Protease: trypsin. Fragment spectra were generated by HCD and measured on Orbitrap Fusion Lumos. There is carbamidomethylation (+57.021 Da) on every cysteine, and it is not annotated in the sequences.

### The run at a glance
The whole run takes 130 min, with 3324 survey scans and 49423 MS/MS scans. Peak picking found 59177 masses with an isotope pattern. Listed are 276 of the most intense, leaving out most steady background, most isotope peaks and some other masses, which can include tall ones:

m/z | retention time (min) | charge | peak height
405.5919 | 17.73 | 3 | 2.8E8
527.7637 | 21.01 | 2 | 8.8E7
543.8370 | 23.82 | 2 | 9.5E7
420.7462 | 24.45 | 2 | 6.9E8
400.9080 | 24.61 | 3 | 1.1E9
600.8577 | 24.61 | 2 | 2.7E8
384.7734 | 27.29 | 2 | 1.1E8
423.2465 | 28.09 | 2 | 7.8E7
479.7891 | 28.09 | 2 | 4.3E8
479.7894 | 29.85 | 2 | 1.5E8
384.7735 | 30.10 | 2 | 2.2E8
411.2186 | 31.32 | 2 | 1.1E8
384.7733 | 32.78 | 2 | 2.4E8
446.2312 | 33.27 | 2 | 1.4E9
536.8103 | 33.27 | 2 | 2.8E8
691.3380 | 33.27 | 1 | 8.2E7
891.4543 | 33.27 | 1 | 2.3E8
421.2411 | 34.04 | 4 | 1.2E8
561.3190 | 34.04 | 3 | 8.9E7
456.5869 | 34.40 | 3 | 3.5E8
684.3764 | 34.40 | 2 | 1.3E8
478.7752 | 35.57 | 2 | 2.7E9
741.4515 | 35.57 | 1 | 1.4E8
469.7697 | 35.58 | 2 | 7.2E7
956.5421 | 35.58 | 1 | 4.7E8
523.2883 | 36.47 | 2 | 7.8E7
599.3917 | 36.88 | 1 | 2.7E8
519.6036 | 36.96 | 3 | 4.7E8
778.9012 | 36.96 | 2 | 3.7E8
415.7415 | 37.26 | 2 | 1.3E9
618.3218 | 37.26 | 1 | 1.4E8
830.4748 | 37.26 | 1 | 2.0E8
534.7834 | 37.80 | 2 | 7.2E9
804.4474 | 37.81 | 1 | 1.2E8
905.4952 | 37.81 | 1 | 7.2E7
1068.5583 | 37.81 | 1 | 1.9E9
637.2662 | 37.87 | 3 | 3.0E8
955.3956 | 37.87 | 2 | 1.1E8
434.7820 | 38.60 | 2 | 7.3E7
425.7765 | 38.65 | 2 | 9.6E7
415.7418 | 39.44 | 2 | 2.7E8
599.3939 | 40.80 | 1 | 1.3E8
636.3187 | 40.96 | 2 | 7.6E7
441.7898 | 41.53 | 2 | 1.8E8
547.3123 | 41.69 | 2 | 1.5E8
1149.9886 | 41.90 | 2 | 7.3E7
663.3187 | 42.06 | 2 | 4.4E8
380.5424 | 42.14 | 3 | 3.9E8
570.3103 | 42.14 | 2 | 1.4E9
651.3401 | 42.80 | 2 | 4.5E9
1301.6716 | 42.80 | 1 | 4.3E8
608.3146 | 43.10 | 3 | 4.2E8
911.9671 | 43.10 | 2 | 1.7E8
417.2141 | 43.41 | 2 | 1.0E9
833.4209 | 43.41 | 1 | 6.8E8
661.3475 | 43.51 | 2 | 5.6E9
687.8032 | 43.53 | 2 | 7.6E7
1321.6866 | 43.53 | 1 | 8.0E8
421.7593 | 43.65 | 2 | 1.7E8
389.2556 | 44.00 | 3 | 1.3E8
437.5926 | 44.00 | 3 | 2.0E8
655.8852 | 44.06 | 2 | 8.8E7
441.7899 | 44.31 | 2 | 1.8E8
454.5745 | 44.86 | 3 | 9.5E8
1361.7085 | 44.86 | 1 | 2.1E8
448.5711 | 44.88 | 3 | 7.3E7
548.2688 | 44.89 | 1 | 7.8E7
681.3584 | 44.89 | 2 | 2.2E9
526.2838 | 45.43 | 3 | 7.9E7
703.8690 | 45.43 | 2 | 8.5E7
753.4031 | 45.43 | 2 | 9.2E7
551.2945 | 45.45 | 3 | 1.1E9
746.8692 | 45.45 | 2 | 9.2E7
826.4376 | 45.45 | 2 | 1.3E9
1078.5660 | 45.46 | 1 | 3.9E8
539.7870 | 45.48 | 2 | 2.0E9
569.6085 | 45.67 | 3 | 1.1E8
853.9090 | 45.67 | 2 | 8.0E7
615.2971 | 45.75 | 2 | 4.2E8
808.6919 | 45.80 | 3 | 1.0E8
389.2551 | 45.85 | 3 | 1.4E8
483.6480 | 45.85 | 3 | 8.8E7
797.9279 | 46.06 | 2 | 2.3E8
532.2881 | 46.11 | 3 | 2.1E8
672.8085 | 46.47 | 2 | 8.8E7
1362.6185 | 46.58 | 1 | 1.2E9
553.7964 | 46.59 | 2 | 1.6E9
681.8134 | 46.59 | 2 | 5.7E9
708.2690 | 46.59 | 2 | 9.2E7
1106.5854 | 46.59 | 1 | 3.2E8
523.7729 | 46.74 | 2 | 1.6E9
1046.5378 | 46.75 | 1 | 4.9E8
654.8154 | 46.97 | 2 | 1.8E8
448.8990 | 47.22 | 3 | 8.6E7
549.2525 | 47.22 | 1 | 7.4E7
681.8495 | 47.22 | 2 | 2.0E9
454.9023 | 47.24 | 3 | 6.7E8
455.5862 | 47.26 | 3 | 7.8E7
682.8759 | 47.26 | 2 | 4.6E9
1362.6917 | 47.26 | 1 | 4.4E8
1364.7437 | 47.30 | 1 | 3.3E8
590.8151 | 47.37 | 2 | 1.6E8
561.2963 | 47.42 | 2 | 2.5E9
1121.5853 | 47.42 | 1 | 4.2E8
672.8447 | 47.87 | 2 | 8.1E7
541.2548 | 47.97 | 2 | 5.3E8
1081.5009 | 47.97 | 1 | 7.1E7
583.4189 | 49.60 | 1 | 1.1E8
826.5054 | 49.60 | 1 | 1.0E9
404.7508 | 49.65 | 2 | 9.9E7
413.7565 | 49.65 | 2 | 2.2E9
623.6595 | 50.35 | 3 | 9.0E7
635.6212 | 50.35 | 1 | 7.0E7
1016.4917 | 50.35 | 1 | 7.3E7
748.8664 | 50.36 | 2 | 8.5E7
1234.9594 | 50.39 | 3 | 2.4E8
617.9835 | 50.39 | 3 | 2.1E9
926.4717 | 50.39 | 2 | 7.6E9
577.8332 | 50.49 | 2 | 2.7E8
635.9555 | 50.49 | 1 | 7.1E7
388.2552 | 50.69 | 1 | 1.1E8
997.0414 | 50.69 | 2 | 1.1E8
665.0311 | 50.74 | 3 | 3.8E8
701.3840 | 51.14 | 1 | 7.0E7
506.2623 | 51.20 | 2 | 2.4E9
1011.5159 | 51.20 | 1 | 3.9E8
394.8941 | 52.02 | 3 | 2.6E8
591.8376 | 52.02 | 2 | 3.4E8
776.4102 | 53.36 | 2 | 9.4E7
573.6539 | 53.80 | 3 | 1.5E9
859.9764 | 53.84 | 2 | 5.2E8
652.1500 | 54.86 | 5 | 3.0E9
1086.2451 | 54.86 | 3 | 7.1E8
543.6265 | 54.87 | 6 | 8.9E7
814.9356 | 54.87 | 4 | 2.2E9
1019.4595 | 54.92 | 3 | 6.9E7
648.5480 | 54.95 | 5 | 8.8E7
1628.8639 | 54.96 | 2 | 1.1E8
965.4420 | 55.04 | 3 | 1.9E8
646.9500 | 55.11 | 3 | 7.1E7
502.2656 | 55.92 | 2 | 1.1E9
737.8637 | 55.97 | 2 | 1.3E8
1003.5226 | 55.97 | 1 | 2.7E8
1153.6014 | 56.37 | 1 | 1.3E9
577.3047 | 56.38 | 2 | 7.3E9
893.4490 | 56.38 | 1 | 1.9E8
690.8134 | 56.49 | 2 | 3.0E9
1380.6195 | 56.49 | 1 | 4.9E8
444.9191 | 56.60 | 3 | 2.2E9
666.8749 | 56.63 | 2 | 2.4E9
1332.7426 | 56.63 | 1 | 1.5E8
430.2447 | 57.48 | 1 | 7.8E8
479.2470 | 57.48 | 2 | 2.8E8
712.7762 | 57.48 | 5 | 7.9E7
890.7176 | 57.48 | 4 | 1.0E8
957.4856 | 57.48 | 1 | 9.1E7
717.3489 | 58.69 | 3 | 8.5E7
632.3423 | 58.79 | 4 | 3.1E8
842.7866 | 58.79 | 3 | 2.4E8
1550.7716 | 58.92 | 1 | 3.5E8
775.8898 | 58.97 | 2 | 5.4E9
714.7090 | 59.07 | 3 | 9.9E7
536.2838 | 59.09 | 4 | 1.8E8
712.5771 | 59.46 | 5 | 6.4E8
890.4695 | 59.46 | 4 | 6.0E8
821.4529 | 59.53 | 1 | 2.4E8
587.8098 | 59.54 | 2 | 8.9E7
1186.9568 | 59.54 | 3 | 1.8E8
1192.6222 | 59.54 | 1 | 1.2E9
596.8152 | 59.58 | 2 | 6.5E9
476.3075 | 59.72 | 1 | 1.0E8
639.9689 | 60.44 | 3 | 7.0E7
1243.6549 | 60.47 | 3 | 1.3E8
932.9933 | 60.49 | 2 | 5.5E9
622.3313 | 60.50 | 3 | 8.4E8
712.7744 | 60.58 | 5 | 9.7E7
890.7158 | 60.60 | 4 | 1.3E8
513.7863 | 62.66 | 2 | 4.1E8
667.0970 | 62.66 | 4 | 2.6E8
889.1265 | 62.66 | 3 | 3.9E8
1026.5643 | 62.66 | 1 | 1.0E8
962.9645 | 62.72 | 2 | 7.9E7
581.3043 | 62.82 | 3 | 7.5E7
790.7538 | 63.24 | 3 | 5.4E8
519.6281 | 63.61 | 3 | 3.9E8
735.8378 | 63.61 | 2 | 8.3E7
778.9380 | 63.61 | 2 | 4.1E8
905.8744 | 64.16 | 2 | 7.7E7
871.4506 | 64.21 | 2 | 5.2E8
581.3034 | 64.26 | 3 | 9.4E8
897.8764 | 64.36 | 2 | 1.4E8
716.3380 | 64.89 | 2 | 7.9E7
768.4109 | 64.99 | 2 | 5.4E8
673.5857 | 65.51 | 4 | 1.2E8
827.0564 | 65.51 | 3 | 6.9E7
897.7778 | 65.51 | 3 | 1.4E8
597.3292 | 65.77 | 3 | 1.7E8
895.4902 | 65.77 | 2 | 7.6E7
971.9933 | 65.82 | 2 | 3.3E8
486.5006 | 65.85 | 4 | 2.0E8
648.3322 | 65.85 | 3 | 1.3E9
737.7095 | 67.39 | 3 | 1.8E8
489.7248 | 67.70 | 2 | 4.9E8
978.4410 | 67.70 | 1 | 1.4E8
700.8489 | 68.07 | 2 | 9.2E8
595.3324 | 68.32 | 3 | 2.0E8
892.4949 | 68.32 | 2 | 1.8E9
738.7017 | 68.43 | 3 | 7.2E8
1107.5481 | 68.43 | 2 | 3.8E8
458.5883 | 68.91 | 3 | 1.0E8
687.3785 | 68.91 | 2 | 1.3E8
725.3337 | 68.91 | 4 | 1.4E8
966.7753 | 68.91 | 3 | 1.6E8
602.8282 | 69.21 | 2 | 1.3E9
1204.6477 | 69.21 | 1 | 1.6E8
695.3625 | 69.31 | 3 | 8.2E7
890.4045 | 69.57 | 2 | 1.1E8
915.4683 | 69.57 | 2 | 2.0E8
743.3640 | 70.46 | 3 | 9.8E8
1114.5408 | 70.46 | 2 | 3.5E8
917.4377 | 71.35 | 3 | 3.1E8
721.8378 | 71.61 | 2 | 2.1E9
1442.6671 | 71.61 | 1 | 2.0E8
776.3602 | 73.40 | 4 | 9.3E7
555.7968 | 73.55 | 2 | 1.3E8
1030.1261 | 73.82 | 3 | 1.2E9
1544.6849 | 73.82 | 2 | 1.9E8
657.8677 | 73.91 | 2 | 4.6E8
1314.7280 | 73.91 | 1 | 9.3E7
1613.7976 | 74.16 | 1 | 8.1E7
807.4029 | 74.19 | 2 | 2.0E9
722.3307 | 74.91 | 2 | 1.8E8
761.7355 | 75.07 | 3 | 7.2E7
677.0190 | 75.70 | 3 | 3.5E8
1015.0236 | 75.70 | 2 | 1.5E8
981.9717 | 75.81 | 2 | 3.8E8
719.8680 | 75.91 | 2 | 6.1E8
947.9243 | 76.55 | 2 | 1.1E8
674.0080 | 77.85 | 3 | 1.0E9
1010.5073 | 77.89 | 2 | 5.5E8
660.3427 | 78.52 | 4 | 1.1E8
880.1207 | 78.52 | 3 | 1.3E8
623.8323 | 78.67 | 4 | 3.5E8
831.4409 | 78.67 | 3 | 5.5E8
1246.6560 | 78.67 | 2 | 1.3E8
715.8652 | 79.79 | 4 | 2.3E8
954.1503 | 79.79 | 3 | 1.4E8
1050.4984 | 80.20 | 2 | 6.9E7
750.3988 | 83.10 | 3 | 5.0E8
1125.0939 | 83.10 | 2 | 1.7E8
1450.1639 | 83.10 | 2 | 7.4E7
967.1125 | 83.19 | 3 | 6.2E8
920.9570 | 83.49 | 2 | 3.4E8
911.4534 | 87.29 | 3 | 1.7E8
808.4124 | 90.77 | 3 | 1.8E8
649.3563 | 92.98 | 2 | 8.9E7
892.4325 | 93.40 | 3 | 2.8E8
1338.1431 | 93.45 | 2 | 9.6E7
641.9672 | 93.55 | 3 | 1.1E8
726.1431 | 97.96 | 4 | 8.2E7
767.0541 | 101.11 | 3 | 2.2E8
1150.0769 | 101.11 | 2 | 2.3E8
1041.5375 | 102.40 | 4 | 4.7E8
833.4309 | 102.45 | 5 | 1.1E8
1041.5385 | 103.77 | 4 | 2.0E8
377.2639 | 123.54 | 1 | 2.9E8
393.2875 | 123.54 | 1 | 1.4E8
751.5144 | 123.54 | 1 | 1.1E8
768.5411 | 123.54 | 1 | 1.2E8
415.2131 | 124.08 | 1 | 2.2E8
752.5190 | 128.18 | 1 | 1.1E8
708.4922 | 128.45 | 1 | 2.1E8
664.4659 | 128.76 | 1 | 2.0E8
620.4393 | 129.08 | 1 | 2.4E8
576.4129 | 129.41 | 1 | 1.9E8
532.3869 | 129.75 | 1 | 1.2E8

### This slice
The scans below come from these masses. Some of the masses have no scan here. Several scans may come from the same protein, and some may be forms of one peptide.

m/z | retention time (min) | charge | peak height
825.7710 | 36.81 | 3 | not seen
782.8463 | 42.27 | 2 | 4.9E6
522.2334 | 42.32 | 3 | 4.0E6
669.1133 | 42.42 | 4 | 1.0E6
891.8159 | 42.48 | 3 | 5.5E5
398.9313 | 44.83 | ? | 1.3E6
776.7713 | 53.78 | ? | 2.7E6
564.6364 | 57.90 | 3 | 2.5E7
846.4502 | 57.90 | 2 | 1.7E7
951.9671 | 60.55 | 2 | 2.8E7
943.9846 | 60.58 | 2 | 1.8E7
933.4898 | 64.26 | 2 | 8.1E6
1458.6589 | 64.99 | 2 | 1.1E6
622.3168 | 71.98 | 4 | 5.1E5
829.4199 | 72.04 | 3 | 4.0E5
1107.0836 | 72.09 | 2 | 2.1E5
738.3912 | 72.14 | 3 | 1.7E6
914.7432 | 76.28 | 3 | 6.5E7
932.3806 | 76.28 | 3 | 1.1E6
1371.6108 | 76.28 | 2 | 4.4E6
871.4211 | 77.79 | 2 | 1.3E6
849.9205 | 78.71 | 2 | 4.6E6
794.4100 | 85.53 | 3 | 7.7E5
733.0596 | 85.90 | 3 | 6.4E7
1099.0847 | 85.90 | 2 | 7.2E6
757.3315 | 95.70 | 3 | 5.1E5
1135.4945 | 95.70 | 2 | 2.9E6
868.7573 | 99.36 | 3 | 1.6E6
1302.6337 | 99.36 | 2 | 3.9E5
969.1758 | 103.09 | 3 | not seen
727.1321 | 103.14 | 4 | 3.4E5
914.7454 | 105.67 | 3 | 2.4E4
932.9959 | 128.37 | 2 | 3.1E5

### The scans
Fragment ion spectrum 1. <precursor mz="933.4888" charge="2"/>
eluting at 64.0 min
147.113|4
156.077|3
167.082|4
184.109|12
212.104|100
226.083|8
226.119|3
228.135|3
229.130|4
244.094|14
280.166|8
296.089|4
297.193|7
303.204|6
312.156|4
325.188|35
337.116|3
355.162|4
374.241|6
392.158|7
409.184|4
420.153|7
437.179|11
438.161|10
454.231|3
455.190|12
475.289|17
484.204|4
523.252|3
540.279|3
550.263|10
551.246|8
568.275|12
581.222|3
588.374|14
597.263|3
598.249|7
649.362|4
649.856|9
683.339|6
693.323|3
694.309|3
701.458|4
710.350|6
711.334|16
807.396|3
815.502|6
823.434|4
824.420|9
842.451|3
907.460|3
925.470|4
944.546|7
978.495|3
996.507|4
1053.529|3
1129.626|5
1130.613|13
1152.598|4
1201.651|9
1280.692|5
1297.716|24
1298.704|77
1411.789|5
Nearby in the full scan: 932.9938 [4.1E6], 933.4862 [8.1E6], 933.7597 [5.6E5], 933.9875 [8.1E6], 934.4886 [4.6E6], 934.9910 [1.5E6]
Peak assignments: y1 147.113 | y3 303.204 | y4 374.241 | y5 475.289 | y6 588.374 | y7 701.458 | y8 815.502 | y9 944.546 | y11 1130.613 | y12 1201.651 | y13 1298.704 | y13 2+ 649.856 | y14 1411.789 | b2 244.094 | b4 455.190 | b5 568.275 | y13-H2O 1280.692 | b2-H2O 226.083 | b4-H2O 437.179 | b4-NH3 438.161 | b5-H2O 550.263 | b5-NH3 551.246 | a5 540.279 | NP-CO internal 184.109 | NP internal 212.104 | PAG internal 226.119 | NL internal 228.135 | PNL internal 325.188 | PAGQ[Deamidated] internal 355.162 | PAGQ[Deamidated]E internal 484.204 | PAGQ[Deamidated]EN internal 598.249
Peptide matches:
1) ENPNLPAGQ[Deamidated]ENIITAGVK: very likely

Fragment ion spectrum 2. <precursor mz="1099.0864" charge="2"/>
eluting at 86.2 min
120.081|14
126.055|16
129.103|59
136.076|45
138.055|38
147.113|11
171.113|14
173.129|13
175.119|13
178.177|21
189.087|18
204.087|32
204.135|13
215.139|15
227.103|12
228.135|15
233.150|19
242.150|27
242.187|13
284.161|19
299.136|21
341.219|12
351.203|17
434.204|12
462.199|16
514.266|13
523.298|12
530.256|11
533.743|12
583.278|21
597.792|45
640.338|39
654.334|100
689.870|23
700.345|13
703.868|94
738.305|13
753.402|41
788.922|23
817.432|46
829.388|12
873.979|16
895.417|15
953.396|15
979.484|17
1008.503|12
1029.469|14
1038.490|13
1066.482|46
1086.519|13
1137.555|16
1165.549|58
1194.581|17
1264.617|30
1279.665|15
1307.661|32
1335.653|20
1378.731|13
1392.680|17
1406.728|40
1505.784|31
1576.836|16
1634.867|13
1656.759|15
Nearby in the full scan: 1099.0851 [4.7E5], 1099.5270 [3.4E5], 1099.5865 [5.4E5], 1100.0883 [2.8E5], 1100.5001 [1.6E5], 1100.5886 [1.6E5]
Peak assignments: y2 233.150 | b2 242.187 | b9 979.484 | b11 1137.555 | b12 1194.581 | b12 2+ 597.792 | b13 1307.661 | b13 2+ 654.334 | b14 1406.728 | b14 2+ 703.868 | b15 2+ 753.402 | b16 1576.836 | b16 2+ 788.922 | b17 2+ 817.432 | b18 2+ 873.979 | y2-H2O 215.139 | a13 1279.665 | a14 1378.731 | VAG internal 228.135 | AGL internal 242.150 | AGLV internal 341.219
Peptide matches:
1) KLPETGTHDSAGLVVAGLMSTL: near certain

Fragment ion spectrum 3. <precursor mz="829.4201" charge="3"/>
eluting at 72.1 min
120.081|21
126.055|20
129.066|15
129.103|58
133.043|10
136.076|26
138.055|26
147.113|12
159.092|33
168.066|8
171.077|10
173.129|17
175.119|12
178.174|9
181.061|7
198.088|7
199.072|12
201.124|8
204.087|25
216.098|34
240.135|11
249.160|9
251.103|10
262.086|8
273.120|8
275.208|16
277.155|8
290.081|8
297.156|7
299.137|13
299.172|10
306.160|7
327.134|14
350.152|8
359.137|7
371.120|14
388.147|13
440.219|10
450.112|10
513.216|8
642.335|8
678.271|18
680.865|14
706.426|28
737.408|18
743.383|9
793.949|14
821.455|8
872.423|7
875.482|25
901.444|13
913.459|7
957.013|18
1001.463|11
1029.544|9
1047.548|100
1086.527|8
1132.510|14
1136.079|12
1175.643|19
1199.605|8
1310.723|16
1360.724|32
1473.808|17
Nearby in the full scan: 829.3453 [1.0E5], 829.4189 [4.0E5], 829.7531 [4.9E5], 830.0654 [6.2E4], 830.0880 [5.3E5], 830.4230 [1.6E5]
Peak assignments: y1 147.113 | y2 275.208 | y7 706.426 | y8 821.455 | y10 1047.548 | y11 1175.643 | y13 1360.724 | y13 2+ 680.865 | y14 1473.808 | y14 2+ 737.408 | y15 2+ 793.949 | y16 2+ 875.482 | y17 2+ 957.013 | y20 2+ 1136.079 | b2 216.098 | b3 273.120 | b4 388.147 | y1-H2O 129.103 | y10-H2O 1029.544 | b2-H2O 198.088 | b2-NH3 199.072 | b4-NH3 371.120 | YI-CO internal 249.160 | YI internal 277.155 | YY-CO internal 299.137 | LGQ internal 299.172 | YY internal 327.134 | WY internal 350.152 | GDW internal 359.137 | YYI internal 440.219 | WYY internal 513.216 | immonium F 120.081 | immonium Y 136.076 | immonium W 159.092
Peptide matches:
1) TNGDWYYILGQKPEDGGGFLKK: near certain

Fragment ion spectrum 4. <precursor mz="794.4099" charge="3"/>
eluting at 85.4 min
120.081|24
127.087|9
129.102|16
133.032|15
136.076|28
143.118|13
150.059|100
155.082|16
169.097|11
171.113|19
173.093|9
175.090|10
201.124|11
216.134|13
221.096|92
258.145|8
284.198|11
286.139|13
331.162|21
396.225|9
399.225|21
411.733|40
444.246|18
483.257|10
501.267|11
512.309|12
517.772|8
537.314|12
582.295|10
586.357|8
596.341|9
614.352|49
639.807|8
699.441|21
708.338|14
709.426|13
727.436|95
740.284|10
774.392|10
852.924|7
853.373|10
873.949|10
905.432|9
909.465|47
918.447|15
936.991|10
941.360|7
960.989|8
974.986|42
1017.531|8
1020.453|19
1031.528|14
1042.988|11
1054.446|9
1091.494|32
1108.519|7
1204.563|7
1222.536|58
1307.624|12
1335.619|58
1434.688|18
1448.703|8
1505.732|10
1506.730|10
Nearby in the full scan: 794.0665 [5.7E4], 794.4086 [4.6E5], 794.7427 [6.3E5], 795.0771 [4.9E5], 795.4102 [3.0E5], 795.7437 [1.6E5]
Peak assignments: y1 150.059 | y2 221.096 | b2 216.134 | b3 331.162 | b4 444.246 | b5 501.267 | b6 614.352 | b7 727.436 | b17 2+ 873.949 | b18 2+ 909.465 | b19 2+ 974.986 | b20 2+ 1031.528 | b5-H2O 483.257 | b6-H2O 596.341 | b7-H2O 709.426 | a6 586.357 | a7 699.441 | PG-CO internal 127.087 | IG-CO internal 143.118 | PG internal 155.082 | PA internal 169.097 | IG internal 171.113 | IGL internal 284.198 | DIG internal 286.139 | PAIN internal 396.225 | DIGL internal 399.225
Peptide matches:
1) SKDIGLIPAINSPGHMDAMLVAM: near certain

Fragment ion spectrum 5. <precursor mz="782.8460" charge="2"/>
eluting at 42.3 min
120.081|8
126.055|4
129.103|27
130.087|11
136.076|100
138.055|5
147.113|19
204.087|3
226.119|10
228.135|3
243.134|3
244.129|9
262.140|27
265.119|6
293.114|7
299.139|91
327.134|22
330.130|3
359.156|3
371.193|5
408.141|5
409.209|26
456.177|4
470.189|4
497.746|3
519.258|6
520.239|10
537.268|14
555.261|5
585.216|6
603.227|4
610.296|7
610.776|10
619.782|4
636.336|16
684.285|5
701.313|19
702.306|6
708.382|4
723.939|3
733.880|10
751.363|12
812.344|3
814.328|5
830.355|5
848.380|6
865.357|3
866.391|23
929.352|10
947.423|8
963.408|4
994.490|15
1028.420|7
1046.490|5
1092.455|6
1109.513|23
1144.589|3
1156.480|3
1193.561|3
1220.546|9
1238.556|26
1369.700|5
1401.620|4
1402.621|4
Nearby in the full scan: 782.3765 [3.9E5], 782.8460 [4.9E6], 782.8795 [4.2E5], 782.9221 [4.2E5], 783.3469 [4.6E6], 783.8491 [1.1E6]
Peak assignments: y1 147.113 | y2 262.140 | y3 409.209 | y4 537.268 | y5 636.336 | y6 751.363 | y7 866.391 | y8 994.490 | y8 2+ 497.746 | y9 1109.513 | y9 2+ 555.261 | y10 1238.556 | y10 2+ 619.782 | y11 1401.620 | y11 2+ 701.313 | b2 327.134 | b3 456.177 | b6 814.328 | b7 929.352 | b8 1028.420 | b9 1156.480 | y1-H2O 129.103 | y1-NH3 130.087 | y2-H2O 244.129 | y4-H2O 519.258 | y4-NH3 520.239 | y7-H2O 848.380 | y10-H2O 1220.546 | y10-H2O 2+ 610.776 | a2 299.139 | VQ internal 228.135 | YE-CO internal 265.119 | YE internal 293.114 | DDV internal 330.130 | DKD internal 359.156 | YED internal 408.141 | immonium F 120.081 | immonium Y 136.076 | y11 13C 1402.621
Peptide matches:
1) YYEDKDDVQFDK: near certain

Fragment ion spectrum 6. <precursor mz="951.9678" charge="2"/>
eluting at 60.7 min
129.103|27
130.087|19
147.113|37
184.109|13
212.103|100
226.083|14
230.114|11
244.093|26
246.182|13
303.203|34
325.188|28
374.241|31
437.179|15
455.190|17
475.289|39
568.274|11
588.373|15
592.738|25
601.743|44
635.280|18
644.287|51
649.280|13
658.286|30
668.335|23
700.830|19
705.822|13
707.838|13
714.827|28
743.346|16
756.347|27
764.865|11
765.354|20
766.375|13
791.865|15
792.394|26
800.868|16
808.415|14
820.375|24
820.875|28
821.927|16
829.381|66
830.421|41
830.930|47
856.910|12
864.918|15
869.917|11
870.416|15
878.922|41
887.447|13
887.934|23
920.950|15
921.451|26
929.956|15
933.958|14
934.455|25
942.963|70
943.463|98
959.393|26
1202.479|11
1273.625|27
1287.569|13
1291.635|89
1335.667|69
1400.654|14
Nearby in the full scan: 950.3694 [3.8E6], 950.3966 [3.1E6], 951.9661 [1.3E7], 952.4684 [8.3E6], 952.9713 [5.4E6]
Relative to scan 1, this peptide measures about 36.96 Da heavier. The peaks in common include that scan's b2, b4, b5, y1, y3, y4, y5 and y6. Shifted by that mass, divided by the ion's charge: that scan's y13 to 1335.667, y13 2+ to 668.335.
Peak assignments: y1 147.113 | y2 246.182 | y3 303.203 | y4 374.241 | y5 475.289 | y6 588.373 | y13 1335.667 | y13 2+ 668.335 | y16 2+ 830.421 | y17 2+ 887.447 | b2 244.093 | b4 455.190 | b5 568.274 | b9 921.451 | b11 1202.479 | y1-H2O 129.103 | y1-NH3 130.087 | b2-H2O 226.083 | b4-H2O 437.179 | prec-H2O 2+ 942.963 | prec-NH3 2+ 943.463 | TAG-H2O internal 212.103 | TAG internal 230.114 | PNL internal 325.188 | y16 2+ 13C 830.930
Peptide matches:
1) ENPNLPAGQENIITAGVK + a calcium ion in place of two protons (+37.947 Da) (site open): very likely

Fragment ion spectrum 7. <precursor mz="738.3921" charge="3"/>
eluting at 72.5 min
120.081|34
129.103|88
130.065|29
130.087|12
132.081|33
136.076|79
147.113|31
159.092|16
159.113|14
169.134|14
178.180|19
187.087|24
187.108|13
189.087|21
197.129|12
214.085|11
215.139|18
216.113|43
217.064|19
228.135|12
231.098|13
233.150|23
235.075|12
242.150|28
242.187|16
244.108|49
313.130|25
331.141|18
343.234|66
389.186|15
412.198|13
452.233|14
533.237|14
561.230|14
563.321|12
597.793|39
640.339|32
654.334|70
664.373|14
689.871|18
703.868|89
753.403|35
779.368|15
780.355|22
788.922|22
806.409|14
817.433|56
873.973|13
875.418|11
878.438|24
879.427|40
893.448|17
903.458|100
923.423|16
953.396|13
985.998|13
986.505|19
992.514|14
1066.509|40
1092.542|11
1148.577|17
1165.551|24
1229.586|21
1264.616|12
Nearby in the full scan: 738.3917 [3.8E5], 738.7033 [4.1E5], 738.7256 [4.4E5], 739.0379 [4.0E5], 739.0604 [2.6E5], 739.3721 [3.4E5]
Against scan 2, this peptide measures about 16.00 Da heavier. Recurring here: that scan's b12 2+, b13 2+, b14 2+, b15 2+, b16 2+, b17 2+, b18 2+ and y2.
Peak assignments: y2 233.150 | b2 242.187 | b10 1066.509 | b12 2+ 597.793 | b13 2+ 654.334 | b14 2+ 703.868 | b15 2+ 753.403 | b16 2+ 788.922 | b17 2+ 817.433 | b18 2+ 873.973 | y2-H2O 215.139 | VAG internal 228.135 | AGL internal 242.150 | AGLM[Oxidation] internal 389.186
Peptide matches:
1) KLPETGTHDSAGLVVAGLM[Oxidation]STL: very likely

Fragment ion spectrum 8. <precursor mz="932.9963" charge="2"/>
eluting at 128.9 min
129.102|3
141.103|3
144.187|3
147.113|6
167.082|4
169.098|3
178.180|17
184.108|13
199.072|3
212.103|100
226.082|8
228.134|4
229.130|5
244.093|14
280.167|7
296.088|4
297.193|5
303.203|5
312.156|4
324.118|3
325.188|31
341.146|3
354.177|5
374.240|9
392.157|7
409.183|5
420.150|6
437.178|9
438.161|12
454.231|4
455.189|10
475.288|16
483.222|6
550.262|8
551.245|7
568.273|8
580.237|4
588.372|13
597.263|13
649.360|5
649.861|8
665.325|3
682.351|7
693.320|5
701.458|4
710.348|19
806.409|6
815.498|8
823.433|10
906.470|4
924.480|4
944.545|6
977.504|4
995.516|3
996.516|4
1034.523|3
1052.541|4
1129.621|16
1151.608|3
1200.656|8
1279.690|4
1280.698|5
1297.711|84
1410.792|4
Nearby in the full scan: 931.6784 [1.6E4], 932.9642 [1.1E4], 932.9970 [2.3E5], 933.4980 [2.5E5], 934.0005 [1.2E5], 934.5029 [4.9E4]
Relative to scan 1, this peptide measures about 0.98 Da lighter. Shared peaks include that scan's y1, y3, y4, y5, y6, y7, y8 and y9. Moved by the same mass, divided by the ion's charge: that scan's y11 to 1129.621, y12 to 1200.656, y13 to 1297.711, y13 2+ to 649.360, y14 to 1410.792.
Peak assignments: y1 147.113 | y3 303.203 | y4 374.240 | y5 475.288 | y6 588.372 | y7 701.458 | y8 815.498 | y9 944.545 | y11 1129.621 | y12 1200.656 | y13 1297.711 | y13 2+ 649.360 | y14 1410.792 | b2 244.093 | b3 341.146 | b4 455.189 | b5 568.273 | b6 665.325 | y1-H2O 129.102 | b2-H2O 226.082 | b3-NH3 324.118 | b4-H2O 437.178 | b4-NH3 438.161 | b5-H2O 550.262 | b5-NH3 551.245 | prec-NH3 2+ 924.480 | PA-CO internal 141.103 | PA internal 169.098 | NP-CO internal 184.108 | NP internal 212.103 | NL internal 228.134 | PNL internal 325.188 | PAGQ internal 354.177 | PAGQE internal 483.222 | PAGQEN internal 597.263 | y13 2+ 13C 649.861
Peptide matches:
1) ENPNLPAGQENIITAGVK: near certain

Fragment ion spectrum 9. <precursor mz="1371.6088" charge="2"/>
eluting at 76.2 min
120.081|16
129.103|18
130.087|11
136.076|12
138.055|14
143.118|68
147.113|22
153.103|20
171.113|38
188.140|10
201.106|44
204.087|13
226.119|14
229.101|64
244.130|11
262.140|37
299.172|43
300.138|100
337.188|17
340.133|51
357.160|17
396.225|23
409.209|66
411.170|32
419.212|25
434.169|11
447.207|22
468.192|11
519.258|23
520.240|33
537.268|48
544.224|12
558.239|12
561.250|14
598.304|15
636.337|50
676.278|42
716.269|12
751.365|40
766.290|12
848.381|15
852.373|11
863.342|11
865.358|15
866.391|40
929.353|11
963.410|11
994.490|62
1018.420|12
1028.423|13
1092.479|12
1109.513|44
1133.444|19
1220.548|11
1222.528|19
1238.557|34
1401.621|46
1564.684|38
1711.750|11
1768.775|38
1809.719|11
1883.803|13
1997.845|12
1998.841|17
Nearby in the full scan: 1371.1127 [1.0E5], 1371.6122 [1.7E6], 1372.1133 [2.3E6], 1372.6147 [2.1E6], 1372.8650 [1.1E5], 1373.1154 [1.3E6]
Relative to scan 5, the neutral mass is about 1177.53 Da heavier. Recurring here: scan 5's y4, y5, y6, y7, y8, y9, y10 and y11.
Peak assignments: y1 147.113 | y2 262.140 | y3 409.209 | y4 537.268 | y5 636.337 | y6 751.365 | y7 866.391 | y8 994.490 | y9 1109.513 | y10 1238.557 | y11 1401.621 | y12 1564.684 | y13 1711.750 | y14 1768.775 | y15 1883.803 | y16 1997.845 | y20 2+ 1222.528 | b2 171.113 | b3 299.172 | b4 396.225 | b6 598.304 | y1-H2O 129.103 | y1-NH3 130.087 | y2-H2O 244.130 | y4-H2O 519.258 | y4-NH3 520.240 | y7-H2O 848.381 | y9-NH3 1092.479 | y10-H2O 1220.548 | b2-H2O 153.103 | a2 143.118 | PM-CO internal 201.106 | QP internal 226.119 | PM internal 229.101 | PMA internal 300.138 | QPM internal 357.160 | FNDG internal 434.169 | PMAF internal 447.207 | PMAFN internal 561.250 | PMAFND internal 676.278 | immonium F 120.081 | immonium Y 136.076 | y16 13C 1998.841
Peptide matches:
1) GLQPMAFNDGFYYEDKDDVQFDK: near certain

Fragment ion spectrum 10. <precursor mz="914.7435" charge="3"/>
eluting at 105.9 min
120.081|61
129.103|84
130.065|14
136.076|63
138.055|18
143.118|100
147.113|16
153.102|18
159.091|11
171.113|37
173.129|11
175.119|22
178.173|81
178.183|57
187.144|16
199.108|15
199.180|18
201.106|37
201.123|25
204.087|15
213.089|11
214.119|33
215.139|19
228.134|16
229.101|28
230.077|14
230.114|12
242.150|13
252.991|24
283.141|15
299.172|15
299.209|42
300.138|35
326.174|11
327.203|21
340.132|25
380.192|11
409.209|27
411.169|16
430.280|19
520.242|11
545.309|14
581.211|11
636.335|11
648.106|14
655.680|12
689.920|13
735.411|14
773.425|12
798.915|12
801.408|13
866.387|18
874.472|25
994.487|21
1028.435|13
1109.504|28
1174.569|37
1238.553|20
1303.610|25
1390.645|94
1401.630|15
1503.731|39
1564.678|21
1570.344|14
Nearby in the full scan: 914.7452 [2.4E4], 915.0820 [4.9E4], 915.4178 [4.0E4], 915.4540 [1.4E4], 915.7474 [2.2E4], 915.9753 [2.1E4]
Same neutral mass as scan 9, in a different charge state, but 30 min later. The peaks in common include scan 9's y3, y5, y7, y8, y9, y10, y11 and y12.
Peak assignments: y1 147.113 | y3 409.209 | y5 636.335 | y7 866.387 | y8 994.487 | y9 1109.504 | y10 1238.553 | y11 1401.630 | y12 1564.678 | b2 171.113 | b3 299.172 | y1-H2O 129.103 | y4-NH3 520.242 | b2-H2O 153.102 | a2 143.118 | PMA internal 300.138 | immonium F 120.081 | immonium Y 136.076
Peptide matches:
1) GLQPMAFNDGFYYEDKDDVQFDK: near certain

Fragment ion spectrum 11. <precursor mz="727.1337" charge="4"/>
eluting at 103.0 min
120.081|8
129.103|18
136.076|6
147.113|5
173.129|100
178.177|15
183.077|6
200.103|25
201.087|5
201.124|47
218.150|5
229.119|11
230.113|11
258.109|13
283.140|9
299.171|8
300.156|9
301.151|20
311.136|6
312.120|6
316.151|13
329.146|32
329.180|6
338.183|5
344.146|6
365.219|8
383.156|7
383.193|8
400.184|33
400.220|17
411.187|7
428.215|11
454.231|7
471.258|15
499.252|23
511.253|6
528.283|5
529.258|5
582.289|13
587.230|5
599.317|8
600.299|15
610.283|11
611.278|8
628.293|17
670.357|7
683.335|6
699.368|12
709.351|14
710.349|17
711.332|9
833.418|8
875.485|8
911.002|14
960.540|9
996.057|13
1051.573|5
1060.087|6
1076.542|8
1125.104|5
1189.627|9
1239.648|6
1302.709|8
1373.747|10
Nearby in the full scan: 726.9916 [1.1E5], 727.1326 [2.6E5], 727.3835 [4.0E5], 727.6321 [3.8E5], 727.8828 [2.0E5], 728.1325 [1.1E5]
Peak assignments: y1 147.113 | y2 218.150 | y3 365.219 | y4 528.283 | y5 599.317 | y6 670.357 | y7 833.418 | y9 1076.542 | y10 1189.627 | y11 1302.709 | y12 1373.747 | y15 2+ 875.485 | y16 2+ 911.002 | y17 2+ 960.540 | y18 2+ 996.057 | y19 2+ 1060.087 | b2 201.124 | b3 316.151 | y1-H2O 129.103 | y4-NH3 511.253 | y5-NH3 582.289 | y19-NH3 2+ 1051.573 | a2 173.129 | QA internal 200.103 | DL internal 229.119 | EQ-CO internal 230.113 | EQ internal 258.109 | QAV internal 299.171 | EQA-H2O internal 311.136 | EQA internal 329.146 | DLD internal 344.146 | EQAV internal 428.215 | immonium F 120.081 | immonium Y 136.076
Peptide matches:
1) TVDLDNEQAVAFTKALIDKYAAYFAK: near certain

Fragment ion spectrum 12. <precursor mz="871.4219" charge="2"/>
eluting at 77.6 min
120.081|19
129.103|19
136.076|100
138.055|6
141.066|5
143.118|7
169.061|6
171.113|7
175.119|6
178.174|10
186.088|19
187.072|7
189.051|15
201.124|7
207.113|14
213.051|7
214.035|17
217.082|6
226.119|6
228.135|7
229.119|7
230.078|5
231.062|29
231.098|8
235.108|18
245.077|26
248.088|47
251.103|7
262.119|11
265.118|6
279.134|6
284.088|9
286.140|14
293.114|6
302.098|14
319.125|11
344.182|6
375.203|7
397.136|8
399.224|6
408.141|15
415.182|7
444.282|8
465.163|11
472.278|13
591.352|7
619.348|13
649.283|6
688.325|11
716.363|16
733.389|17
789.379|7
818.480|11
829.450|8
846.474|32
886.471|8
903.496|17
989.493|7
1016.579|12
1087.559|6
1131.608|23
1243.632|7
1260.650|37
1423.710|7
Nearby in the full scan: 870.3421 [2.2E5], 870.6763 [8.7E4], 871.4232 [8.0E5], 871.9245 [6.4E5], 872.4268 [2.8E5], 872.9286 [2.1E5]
Peak assignments: y2 248.088 | y3 319.125 | b4 472.278 | b5 619.348 | b6 733.389 | b7 846.474 | b8 903.496 | b9 1016.579 | b10 1131.608 | b11 1260.650 | b12 1423.710 | y2-H2O 230.078 | y2-NH3 231.062 | y3-NH3 302.098 | y4-NH3 465.163 | b6-NH3 716.363 | b7-NH3 829.450 | b8-NH3 886.471 | b11-NH3 1243.632 | a4 444.282 | a5 591.352 | a7 818.480 | IG-CO internal 143.118 | IG internal 171.113 | AN internal 186.088 | LD-CO internal 201.124 | YA-CO internal 207.113 | DE-CO internal 217.082 | NI internal 228.135 | LD internal 229.119 | TE internal 231.098 | YA internal 235.108 | DE internal 245.077 | FN internal 262.119 | EY-CO internal 265.118 | GLD internal 286.140 | EY internal 293.114 | TEI internal 344.182 | IFN internal 375.203 | IGLD internal 399.224 | DEY internal 408.141 | GLDE internal 415.182 | immonium F 120.081 | immonium Y 136.076
Peptide matches:
1) KTEIFNIGLDEYAND: near certain

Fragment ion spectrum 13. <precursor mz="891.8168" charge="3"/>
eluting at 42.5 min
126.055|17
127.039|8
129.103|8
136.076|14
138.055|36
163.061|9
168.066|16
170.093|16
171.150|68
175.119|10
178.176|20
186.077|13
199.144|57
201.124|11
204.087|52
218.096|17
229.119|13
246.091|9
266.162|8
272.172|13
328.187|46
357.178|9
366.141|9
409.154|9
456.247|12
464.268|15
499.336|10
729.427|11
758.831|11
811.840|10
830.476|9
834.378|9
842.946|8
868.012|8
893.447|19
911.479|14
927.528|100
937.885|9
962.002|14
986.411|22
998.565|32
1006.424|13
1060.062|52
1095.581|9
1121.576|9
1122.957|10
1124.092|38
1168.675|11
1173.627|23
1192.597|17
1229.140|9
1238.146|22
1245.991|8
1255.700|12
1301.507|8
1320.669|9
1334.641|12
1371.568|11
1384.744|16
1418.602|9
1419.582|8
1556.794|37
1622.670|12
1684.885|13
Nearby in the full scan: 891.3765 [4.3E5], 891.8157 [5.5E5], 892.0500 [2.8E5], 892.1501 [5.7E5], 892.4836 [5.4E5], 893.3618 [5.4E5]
Peak assignments: y1 175.119 | y2 272.172 | y4 499.336 | y6 729.427 | y7 830.476 | y8 927.528 | y8 2+ 464.268 | y9 998.565 | y11 1168.675 | y12 1255.700 | y13 1384.744 | y15 1556.794 | y16 1684.885 | y16 2+ 842.946 | y17 2+ 911.479 | y18 2+ 962.002 | y20 2+ 1060.062 | y21 2+ 1095.581 | y22 2+ 1124.092 | y23 2+ 1173.627 | y24 2+ 1238.146 | b2 199.144 | b3 328.187 | y24-H2O 2+ 1229.140 | a2 171.150 | VT internal 201.124 | VE internal 229.119 | HK internal 266.162 | EVGA internal 357.178
Peptide matches:
1) VVEVGAPVTHKGDESGLAPTTEVKPR: near certain

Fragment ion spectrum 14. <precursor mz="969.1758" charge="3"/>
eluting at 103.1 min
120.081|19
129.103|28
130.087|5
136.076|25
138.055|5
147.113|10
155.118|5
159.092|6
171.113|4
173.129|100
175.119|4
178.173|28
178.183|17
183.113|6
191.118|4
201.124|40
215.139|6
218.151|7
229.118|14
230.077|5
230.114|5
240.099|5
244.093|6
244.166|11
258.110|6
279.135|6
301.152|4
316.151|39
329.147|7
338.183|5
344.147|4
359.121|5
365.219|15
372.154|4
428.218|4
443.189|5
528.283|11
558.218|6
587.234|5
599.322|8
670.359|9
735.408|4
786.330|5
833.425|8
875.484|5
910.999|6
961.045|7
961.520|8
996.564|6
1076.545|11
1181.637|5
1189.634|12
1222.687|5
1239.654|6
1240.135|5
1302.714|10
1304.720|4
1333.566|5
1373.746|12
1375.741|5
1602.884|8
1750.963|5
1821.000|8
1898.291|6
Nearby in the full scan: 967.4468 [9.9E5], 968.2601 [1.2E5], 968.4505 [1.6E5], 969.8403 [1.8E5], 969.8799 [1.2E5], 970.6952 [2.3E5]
Same neutral mass as scan 11, in a different charge state and at about the same time. Shared peaks include scan 11's y6, y7, y9, y10, y11, y12, y15 2+ and y16 2+.
Peak assignments: y1 147.113 | y2 218.151 | y3 365.219 | y3 2+ 183.113 | y4 528.283 | y5 599.322 | y6 670.359 | y7 833.425 | y8 961.520 | y9 1076.545 | y10 1189.634 | y11 1302.714 | y12 1373.746 | y14 1602.884 | y15 2+ 875.484 | y16 1821.000 | y16 2+ 910.999 | y21 2+ 1181.637 | b2 201.124 | b3 316.151 | y1-H2O 129.103 | y1-NH3 130.087 | a2 173.129 | AV internal 171.113 | DL internal 229.118 | DN internal 230.077 | EQ-CO internal 230.114 | EQ-H2O internal 240.099 | NE internal 244.093 | EQ internal 258.110 | EQA internal 329.147 | DLD internal 344.147 | DNE internal 359.121 | NEQ internal 372.154 | EQAV internal 428.218 | NEQA internal 443.189 | immonium F 120.081 | immonium Y 136.076
Peptide matches:
1) TVDLDNEQAVAFTKALIDKYAAYFAK: near certain

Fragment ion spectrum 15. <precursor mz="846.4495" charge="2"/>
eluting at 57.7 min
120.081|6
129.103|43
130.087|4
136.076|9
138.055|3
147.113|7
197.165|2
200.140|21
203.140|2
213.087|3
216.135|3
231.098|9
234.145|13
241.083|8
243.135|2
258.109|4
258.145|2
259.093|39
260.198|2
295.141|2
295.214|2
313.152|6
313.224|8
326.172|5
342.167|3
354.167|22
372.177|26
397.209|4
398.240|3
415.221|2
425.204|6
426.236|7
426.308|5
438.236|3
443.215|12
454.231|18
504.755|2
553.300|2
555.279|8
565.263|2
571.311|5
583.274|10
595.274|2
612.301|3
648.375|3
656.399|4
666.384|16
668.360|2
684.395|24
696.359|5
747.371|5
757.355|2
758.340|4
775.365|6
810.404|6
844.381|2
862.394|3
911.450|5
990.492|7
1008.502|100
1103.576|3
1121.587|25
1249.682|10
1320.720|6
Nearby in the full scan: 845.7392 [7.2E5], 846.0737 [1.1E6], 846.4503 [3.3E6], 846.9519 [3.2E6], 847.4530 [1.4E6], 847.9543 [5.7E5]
Peak assignments: y1 147.113 | y2 234.145 | y3 397.209 | y4 454.231 | y5 583.274 | y6 696.359 | y7 810.404 | y8 911.450 | y9 1008.502 | y9 2+ 504.755 | y10 1121.587 | y11 1249.682 | y12 1320.720 | b2 259.093 | b3 372.177 | b4 443.215 | b5 571.311 | b6 684.395 | y1-H2O 129.103 | y1-NH3 130.087 | y2-H2O 216.135 | y5-H2O 565.263 | y9-H2O 990.492 | y10-H2O 1103.576 | b2-H2O 241.083 | b3-H2O 354.167 | b4-H2O 425.204 | b5-H2O 553.300 | b6-H2O 666.384 | a2 231.098 | a4 415.221 | a6 656.399 | AK internal 200.140 | EL internal 243.135 | PTN-H2O internal 295.141 | PTN internal 313.152 | LAK internal 313.224 | IPTN internal 426.236 | LAKI internal 426.308 | PTNLE internal 555.279 | PTNLEG internal 612.301 | immonium Y 136.076
Peptide matches:
1) EELAKIPTNLEGYSK: near certain

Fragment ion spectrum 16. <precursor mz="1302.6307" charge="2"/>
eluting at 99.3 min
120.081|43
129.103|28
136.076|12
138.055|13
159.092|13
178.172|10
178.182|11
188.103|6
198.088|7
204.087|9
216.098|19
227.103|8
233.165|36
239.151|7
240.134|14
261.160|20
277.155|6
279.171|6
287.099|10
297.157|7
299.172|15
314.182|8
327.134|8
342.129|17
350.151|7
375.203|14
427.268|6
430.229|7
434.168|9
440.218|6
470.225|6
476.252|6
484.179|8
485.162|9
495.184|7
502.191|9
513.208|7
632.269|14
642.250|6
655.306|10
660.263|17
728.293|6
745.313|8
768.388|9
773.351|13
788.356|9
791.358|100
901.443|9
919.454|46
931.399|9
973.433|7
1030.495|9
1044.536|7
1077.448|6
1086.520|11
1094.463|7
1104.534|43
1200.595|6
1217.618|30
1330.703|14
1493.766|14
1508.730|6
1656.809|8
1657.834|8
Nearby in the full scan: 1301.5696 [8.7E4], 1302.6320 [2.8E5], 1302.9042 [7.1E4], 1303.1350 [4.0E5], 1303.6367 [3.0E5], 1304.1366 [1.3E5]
Peak assignments: y2 279.171 | y8 791.358 | y9 919.454 | y11 1104.534 | y12 1217.618 | y13 1330.703 | y14 1493.766 | b2 261.160 | b3 375.203 | b4 476.252 | y8-H2O 773.351 | y9-H2O 901.443 | y10-NH3 1030.495 | y11-H2O 1086.520 | y12-NH3 1200.595 | b7-NH3 745.313 | b8-NH3 931.399 | b9-NH3 1094.463 | a2 233.165 | NT-CO internal 188.103 | NT-H2O internal 198.088 | NT internal 216.098 | PE internal 227.103 | YI internal 277.155 | NGD internal 287.099 | LGQ internal 299.172 | GQK internal 314.182 | YY internal 327.134 | PED internal 342.129 | WY internal 350.151 | LGQK internal 427.268 | YYI internal 440.218 | KPED internal 470.225 | immonium F 120.081 | immonium Y 136.076 | immonium W 159.092
Peptide matches:
1) FLNTNGDWYYILGQKPEDGGGFL: near certain

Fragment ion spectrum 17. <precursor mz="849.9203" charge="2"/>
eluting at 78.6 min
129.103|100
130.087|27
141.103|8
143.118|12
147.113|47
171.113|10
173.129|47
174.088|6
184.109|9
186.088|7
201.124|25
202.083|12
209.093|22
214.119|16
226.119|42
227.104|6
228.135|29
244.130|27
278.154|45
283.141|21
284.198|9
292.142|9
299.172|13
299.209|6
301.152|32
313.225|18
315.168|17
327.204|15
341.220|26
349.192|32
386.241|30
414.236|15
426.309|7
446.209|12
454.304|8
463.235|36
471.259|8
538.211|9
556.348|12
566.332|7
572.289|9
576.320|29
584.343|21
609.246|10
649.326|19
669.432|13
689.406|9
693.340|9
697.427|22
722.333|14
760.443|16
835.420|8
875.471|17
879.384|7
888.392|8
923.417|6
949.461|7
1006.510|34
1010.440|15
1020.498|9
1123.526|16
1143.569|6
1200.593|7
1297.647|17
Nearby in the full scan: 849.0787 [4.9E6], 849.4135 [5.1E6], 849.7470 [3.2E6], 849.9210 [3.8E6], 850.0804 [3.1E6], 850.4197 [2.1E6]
Peak assignments: y1 147.113 | y2 278.154 | y3 349.192 | y4 463.235 | y5 576.320 | y6 689.406 | y7 760.443 | y8 875.471 | y9 1006.510 | y10 1143.569 | y10 2+ 572.289 | y11 1200.593 | y12 1297.647 | y12 2+ 649.326 | b2 201.124 | b3 315.168 | b7 693.340 | b10 1010.440 | b11 1123.526 | y1-H2O 129.103 | y1-NH3 130.087 | y4-NH3 446.209 | a2 173.129 | NS-CO internal 174.088 | NA internal 186.088 | NS internal 202.083 | VN internal 214.119 | LN internal 228.135 | VNS-H2O internal 283.141 | PGH internal 292.142 | LNA internal 299.172 | VNS internal 301.152 | ILN internal 341.220 | PGHMD internal 538.211 | PGHMDA internal 609.246
Peptide matches:
1) TVNSPGHMDAILNAMK: near certain

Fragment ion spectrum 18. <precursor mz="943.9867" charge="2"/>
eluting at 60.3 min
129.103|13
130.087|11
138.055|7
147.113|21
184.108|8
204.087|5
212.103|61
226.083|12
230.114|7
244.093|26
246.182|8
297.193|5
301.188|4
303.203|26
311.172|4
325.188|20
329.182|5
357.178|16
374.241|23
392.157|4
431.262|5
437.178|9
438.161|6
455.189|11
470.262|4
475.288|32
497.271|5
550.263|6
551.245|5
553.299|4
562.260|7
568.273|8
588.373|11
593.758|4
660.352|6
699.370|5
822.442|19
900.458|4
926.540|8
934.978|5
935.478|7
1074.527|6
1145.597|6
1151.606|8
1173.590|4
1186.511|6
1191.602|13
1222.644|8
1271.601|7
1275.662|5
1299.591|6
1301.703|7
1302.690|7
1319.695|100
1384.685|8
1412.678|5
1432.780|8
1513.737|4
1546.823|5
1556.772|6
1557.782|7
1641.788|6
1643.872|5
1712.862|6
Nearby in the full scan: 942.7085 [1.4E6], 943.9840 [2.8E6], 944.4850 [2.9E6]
Relative to scan 8, this peptide measures about 21.98 Da heavier. Recurring here: scan 8's b2, b4, b5, y1, y3, y4, y5 and y6. Moved by the same mass, divided by the ion's charge: that scan's y11 to 1151.606, y12 to 1222.644, y13 to 1319.695, y13 2+ to 660.352, y14 to 1432.780.
Peak assignments: y1 147.113 | y2 246.182 | y3 303.203 | y4 374.241 | y5 475.288 | y6 588.373 | y11 1151.606 | y12 1222.644 | y13 1319.695 | y13 2+ 660.352 | y14 1432.780 | y15 1546.823 | y16 1643.872 | y16 2+ 822.442 | b2 244.093 | b4 455.189 | b5 568.273 | b11 1186.511 | b12 1299.591 | b13 1412.678 | b14 1513.737 | b16 1641.788 | y1-H2O 129.103 | y1-NH3 130.087 | b2-H2O 226.083 | b4-H2O 437.178 | b4-NH3 438.161 | b5-H2O 550.263 | b5-NH3 551.245 | a12 1271.601 | a13 1384.685 | prec-H2O 2+ 934.978 | prec-NH3 2+ 935.478 | NP-CO internal 184.108 | NP internal 212.103 | TAG internal 230.114 | PNL internal 325.188 | TAGV internal 329.182
Peptide matches:
1) ENPNLPAGQENIITAGVK with a sodium ion in place of a proton (+21.982 Da); the site is not settled: very likely

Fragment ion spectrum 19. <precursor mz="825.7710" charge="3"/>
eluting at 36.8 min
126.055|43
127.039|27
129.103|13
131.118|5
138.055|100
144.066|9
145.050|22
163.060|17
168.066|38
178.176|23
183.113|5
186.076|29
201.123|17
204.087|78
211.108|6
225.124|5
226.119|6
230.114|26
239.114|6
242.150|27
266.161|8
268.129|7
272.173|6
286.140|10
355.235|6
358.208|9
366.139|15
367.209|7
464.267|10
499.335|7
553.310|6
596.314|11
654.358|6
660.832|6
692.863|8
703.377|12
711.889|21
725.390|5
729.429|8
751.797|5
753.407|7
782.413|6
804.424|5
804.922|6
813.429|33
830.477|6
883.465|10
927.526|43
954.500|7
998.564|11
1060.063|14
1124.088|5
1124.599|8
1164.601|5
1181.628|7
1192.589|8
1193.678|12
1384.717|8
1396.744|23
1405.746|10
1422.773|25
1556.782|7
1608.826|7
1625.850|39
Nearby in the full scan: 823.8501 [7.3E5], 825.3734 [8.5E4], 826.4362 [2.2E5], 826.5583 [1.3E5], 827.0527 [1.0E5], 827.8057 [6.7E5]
Against scan 13, the neutral mass is about 198.14 Da lighter. The peaks in common include scan 13's y6, y7, y8, y8 2+, y9, y15, y20 2+ and y22 2+.
Peak assignments: y2 272.173 | y4 499.335 | y6 729.429 | y7 830.477 | y8 927.526 | y8 2+ 464.267 | y9 998.564 | y15 1556.782 | y20 2+ 1060.063 | y22 2+ 1124.088 | b3 286.140 | y23-H2O 2+ 1164.601 | b2-H2O 211.108 | b3-H2O 268.129 | a2 201.123 | y22 2+ 13C 1124.599
Peptide matches:
1) EVGAPVTHKGDESGLAPTTEVKPR: near certain

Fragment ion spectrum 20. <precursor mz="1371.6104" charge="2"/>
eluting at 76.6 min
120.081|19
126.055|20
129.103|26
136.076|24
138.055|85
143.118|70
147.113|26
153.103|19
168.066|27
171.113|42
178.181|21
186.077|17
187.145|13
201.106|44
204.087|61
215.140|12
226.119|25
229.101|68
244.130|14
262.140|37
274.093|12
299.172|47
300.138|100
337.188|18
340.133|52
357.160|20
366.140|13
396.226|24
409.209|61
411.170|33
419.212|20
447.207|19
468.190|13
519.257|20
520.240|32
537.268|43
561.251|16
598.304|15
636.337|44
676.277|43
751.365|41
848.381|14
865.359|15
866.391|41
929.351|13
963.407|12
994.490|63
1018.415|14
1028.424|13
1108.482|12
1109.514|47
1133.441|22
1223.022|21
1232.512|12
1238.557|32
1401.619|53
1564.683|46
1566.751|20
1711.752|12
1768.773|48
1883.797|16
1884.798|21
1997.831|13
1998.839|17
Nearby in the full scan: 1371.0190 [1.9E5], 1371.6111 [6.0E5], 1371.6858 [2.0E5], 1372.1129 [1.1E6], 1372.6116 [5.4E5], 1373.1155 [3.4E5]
Same neutral mass as scan 10, in a different charge state, but 29 min earlier. The peaks in common include scan 10's y3, y5, y7, y8, y9, y10, y11 and y12.
Peak assignments: y1 147.113 | y2 262.140 | y3 409.209 | y4 537.268 | y5 636.337 | y6 751.365 | y7 866.391 | y8 994.490 | y9 1109.514 | y10 1238.557 | y11 1401.619 | y12 1564.683 | y13 1711.752 | y14 1768.773 | y15 1883.797 | y16 1997.831 | y18 2+ 1108.482 | b2 171.113 | b3 299.172 | b4 396.226 | b6 598.304 | y1-H2O 129.103 | y2-H2O 244.130 | y4-H2O 519.257 | y4-NH3 520.240 | y7-H2O 848.381 | b2-H2O 153.103 | a2 143.118 | PM-CO internal 201.106 | QP internal 226.119 | PM internal 229.101 | PMA internal 300.138 | QPM internal 357.160 | PMAF internal 447.207 | PMAFN internal 561.251 | PMAFND internal 676.277 | immonium F 120.081 | immonium Y 136.076 | y15 13C 1884.798 | y16 13C 1998.839
Peptide matches:
1) GLQPMAFNDGFYYEDKDDVQFDK: near certain

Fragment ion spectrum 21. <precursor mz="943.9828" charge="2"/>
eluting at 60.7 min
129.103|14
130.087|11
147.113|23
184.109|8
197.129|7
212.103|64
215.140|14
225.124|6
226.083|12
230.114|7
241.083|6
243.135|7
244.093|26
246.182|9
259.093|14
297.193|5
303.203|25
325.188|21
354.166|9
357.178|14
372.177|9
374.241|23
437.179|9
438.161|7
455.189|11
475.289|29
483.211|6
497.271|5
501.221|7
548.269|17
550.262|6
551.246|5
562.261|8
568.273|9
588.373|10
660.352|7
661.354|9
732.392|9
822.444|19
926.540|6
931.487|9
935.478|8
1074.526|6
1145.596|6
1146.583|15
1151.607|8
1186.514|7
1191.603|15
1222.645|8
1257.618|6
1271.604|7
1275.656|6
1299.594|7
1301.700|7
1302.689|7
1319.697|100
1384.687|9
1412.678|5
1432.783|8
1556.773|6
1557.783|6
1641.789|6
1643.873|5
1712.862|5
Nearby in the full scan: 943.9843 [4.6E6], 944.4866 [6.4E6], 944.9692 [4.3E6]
Same precursor as scan 18 and at about the same time. Recurring here: scan 18's y6, y11, y12, y13, y13 2+, y14, y16 and y16 2+.
Peak assignments: y1 147.113 | y2 246.182 | y3 303.203 | y4 374.241 | y5 475.289 | y6 588.373 | y11 1151.607 | y12 1222.645 | y13 1319.697 | y13 2+ 660.352 | y14 1432.783 | y16 1643.873 | y16 2+ 822.444 | b2 244.093 | b4 455.189 | b5 568.273 | b11 1186.514 | b12 1299.594 | b13 1412.678 | b16 1641.789 | y1-H2O 129.103 | y1-NH3 130.087 | b2-H2O 226.083 | b4-H2O 437.179 | b4-NH3 438.161 | b5-H2O 550.262 | b5-NH3 551.246 | a12 1271.604 | a13 1384.687 | prec-NH3 2+ 935.478 | NP-CO internal 184.109 | IT-H2O internal 197.129 | NP internal 212.103 | IT internal 215.140 | TAG internal 230.114 | PNL internal 325.188
Peptide matches:
1) ENPNLPAGQENIITAGVK with a sodium ion in place of a proton (+21.982 Da); the site is not settled: very likely

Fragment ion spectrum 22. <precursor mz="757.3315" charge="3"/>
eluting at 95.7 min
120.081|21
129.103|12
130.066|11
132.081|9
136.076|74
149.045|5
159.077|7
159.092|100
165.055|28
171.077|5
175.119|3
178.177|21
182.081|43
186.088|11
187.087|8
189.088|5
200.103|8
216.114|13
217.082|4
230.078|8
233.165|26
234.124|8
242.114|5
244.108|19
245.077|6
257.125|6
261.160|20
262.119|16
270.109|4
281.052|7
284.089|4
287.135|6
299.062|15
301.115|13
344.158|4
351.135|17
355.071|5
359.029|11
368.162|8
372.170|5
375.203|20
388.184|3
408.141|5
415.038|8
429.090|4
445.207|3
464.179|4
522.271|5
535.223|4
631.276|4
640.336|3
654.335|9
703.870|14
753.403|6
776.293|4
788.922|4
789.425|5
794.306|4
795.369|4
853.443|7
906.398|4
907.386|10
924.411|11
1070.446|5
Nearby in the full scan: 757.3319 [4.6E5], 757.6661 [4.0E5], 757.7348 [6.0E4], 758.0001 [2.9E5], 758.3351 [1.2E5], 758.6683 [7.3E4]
Peak assignments: y1 182.081 | y2 368.162 | b2 261.160 | b3 375.203 | b4 522.271 | b7 795.369 | b8 924.411 | b8-H2O 906.398 | b8-NH3 907.386 | b9-NH3 1070.446 | a2 233.165 | GT internal 159.077 | TS-H2O internal 171.077 | AN internal 186.088 | TS internal 189.088 | AQ internal 200.103 | GW-CO internal 216.114 | TD internal 217.082 | ND internal 230.078 | FN-CO internal 234.124 | GW internal 244.108 | DE internal 245.077 | AQG internal 257.125 | FN internal 262.119 | SAQ internal 287.135 | AND internal 301.115 | SAQG internal 344.158 | QGW internal 372.170 | TSAQ internal 388.184 | DEY internal 408.141 | YAND internal 464.179 | immonium F 120.081 | immonium Y 136.076 | immonium W 159.092
Peptide matches:
1) IFNFGTDEYANDATSAQGWY: very likely

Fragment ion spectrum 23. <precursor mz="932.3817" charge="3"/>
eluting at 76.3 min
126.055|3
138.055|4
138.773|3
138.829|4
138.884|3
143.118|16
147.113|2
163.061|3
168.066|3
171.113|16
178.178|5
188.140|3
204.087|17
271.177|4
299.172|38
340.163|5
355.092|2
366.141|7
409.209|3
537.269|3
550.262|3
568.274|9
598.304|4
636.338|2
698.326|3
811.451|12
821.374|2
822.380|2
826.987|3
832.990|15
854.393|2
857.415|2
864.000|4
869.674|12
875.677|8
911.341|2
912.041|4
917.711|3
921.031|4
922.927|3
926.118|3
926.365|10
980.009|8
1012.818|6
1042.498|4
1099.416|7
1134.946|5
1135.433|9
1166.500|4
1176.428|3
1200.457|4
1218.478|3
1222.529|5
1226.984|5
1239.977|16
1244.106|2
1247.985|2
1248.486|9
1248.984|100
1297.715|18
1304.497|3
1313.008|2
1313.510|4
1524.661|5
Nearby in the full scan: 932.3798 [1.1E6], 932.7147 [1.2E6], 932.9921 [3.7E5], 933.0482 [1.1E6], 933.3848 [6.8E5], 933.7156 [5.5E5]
Peak assignments: y1 147.113 | y3 409.209 | y4 537.269 | y5 636.338 | y14 2+ 911.341 | y17 2+ 1099.416 | y18 2+ 1134.946 | y19 2+ 1200.457 | y20 2+ 1248.984 | y20 3+ 832.990 | y21 2+ 1313.008 | y21 3+ 875.677 | b2 171.113 | b3 299.172 | b6 598.304 | y20-H2O 2+ 1239.977 | y21-NH3 2+ 1304.497 | a2 143.118 | a3 271.177 | y21 2+ 13C 1313.510
Peptide matches:
1) GLQPMAFNDGFYYEDKDDVQFDK + an iron(III) ion in place of three protons (+52.911 Da) (site open): toss-up

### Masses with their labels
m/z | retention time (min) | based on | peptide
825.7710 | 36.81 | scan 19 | EVGAPVTHKGDESGLAPTTEVKPR
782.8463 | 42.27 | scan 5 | YYEDKDDVQFDK
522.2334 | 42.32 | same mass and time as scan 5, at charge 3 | YYEDKDDVQFDK
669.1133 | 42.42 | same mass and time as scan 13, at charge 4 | VVEVGAPVTHKGDESGLAPTTEVKPR
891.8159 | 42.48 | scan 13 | VVEVGAPVTHKGDESGLAPTTEVKPR
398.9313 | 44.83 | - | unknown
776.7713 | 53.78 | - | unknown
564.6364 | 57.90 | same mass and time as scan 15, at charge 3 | EELAKIPTNLEGYSK
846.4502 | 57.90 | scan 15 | EELAKIPTNLEGYSK
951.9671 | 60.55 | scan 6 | ENPNLPAGQENIITAGVK with a calcium ion in place of two protons (+37.947 Da) (unlocalised)
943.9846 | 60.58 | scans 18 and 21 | ENPNLPAGQENIITAGVK with a sodium ion in place of a proton (+21.982 Da); the site is not settled
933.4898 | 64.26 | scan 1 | ENPNLPAGQ[Deamidated]ENIITAGVK
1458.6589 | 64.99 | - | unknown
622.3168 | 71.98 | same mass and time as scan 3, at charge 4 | TNGDWYYILGQKPEDGGGFLKK
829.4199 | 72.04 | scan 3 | TNGDWYYILGQKPEDGGGFLKK
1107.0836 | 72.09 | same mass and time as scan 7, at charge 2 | KLPETGTHDSAGLVVAGLM[Oxidation]STL
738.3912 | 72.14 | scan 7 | KLPETGTHDSAGLVVAGLM[Oxidation]STL
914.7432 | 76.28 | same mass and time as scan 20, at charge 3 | GLQPMAFNDGFYYEDKDDVQFDK
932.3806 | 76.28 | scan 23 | GLQPMAFNDGFYYEDKDDVQFDK and an iron(III) ion in place of three protons (+52.911 Da), position not fixed by the fragments (only a guess)
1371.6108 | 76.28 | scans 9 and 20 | GLQPMAFNDGFYYEDKDDVQFDK
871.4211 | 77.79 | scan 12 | KTEIFNIGLDEYAND
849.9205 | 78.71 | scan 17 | TVNSPGHMDAILNAMK
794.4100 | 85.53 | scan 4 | SKDIGLIPAINSPGHMDAMLVAM
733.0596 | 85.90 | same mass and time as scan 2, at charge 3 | KLPETGTHDSAGLVVAGLMSTL
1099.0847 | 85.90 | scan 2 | KLPETGTHDSAGLVVAGLMSTL
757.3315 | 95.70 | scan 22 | IFNFGTDEYANDATSAQGWY
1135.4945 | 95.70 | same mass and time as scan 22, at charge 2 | IFNFGTDEYANDATSAQGWY
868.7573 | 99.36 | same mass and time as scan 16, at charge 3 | FLNTNGDWYYILGQKPEDGGGFL
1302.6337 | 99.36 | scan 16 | FLNTNGDWYYILGQKPEDGGGFL
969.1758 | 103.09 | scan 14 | TVDLDNEQAVAFTKALIDKYAAYFAK
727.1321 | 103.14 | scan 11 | TVDLDNEQAVAFTKALIDKYAAYFAK
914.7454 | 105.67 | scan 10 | GLQPMAFNDGFYYEDKDDVQFDK
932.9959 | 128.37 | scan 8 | ENPNLPAGQENIITAGVK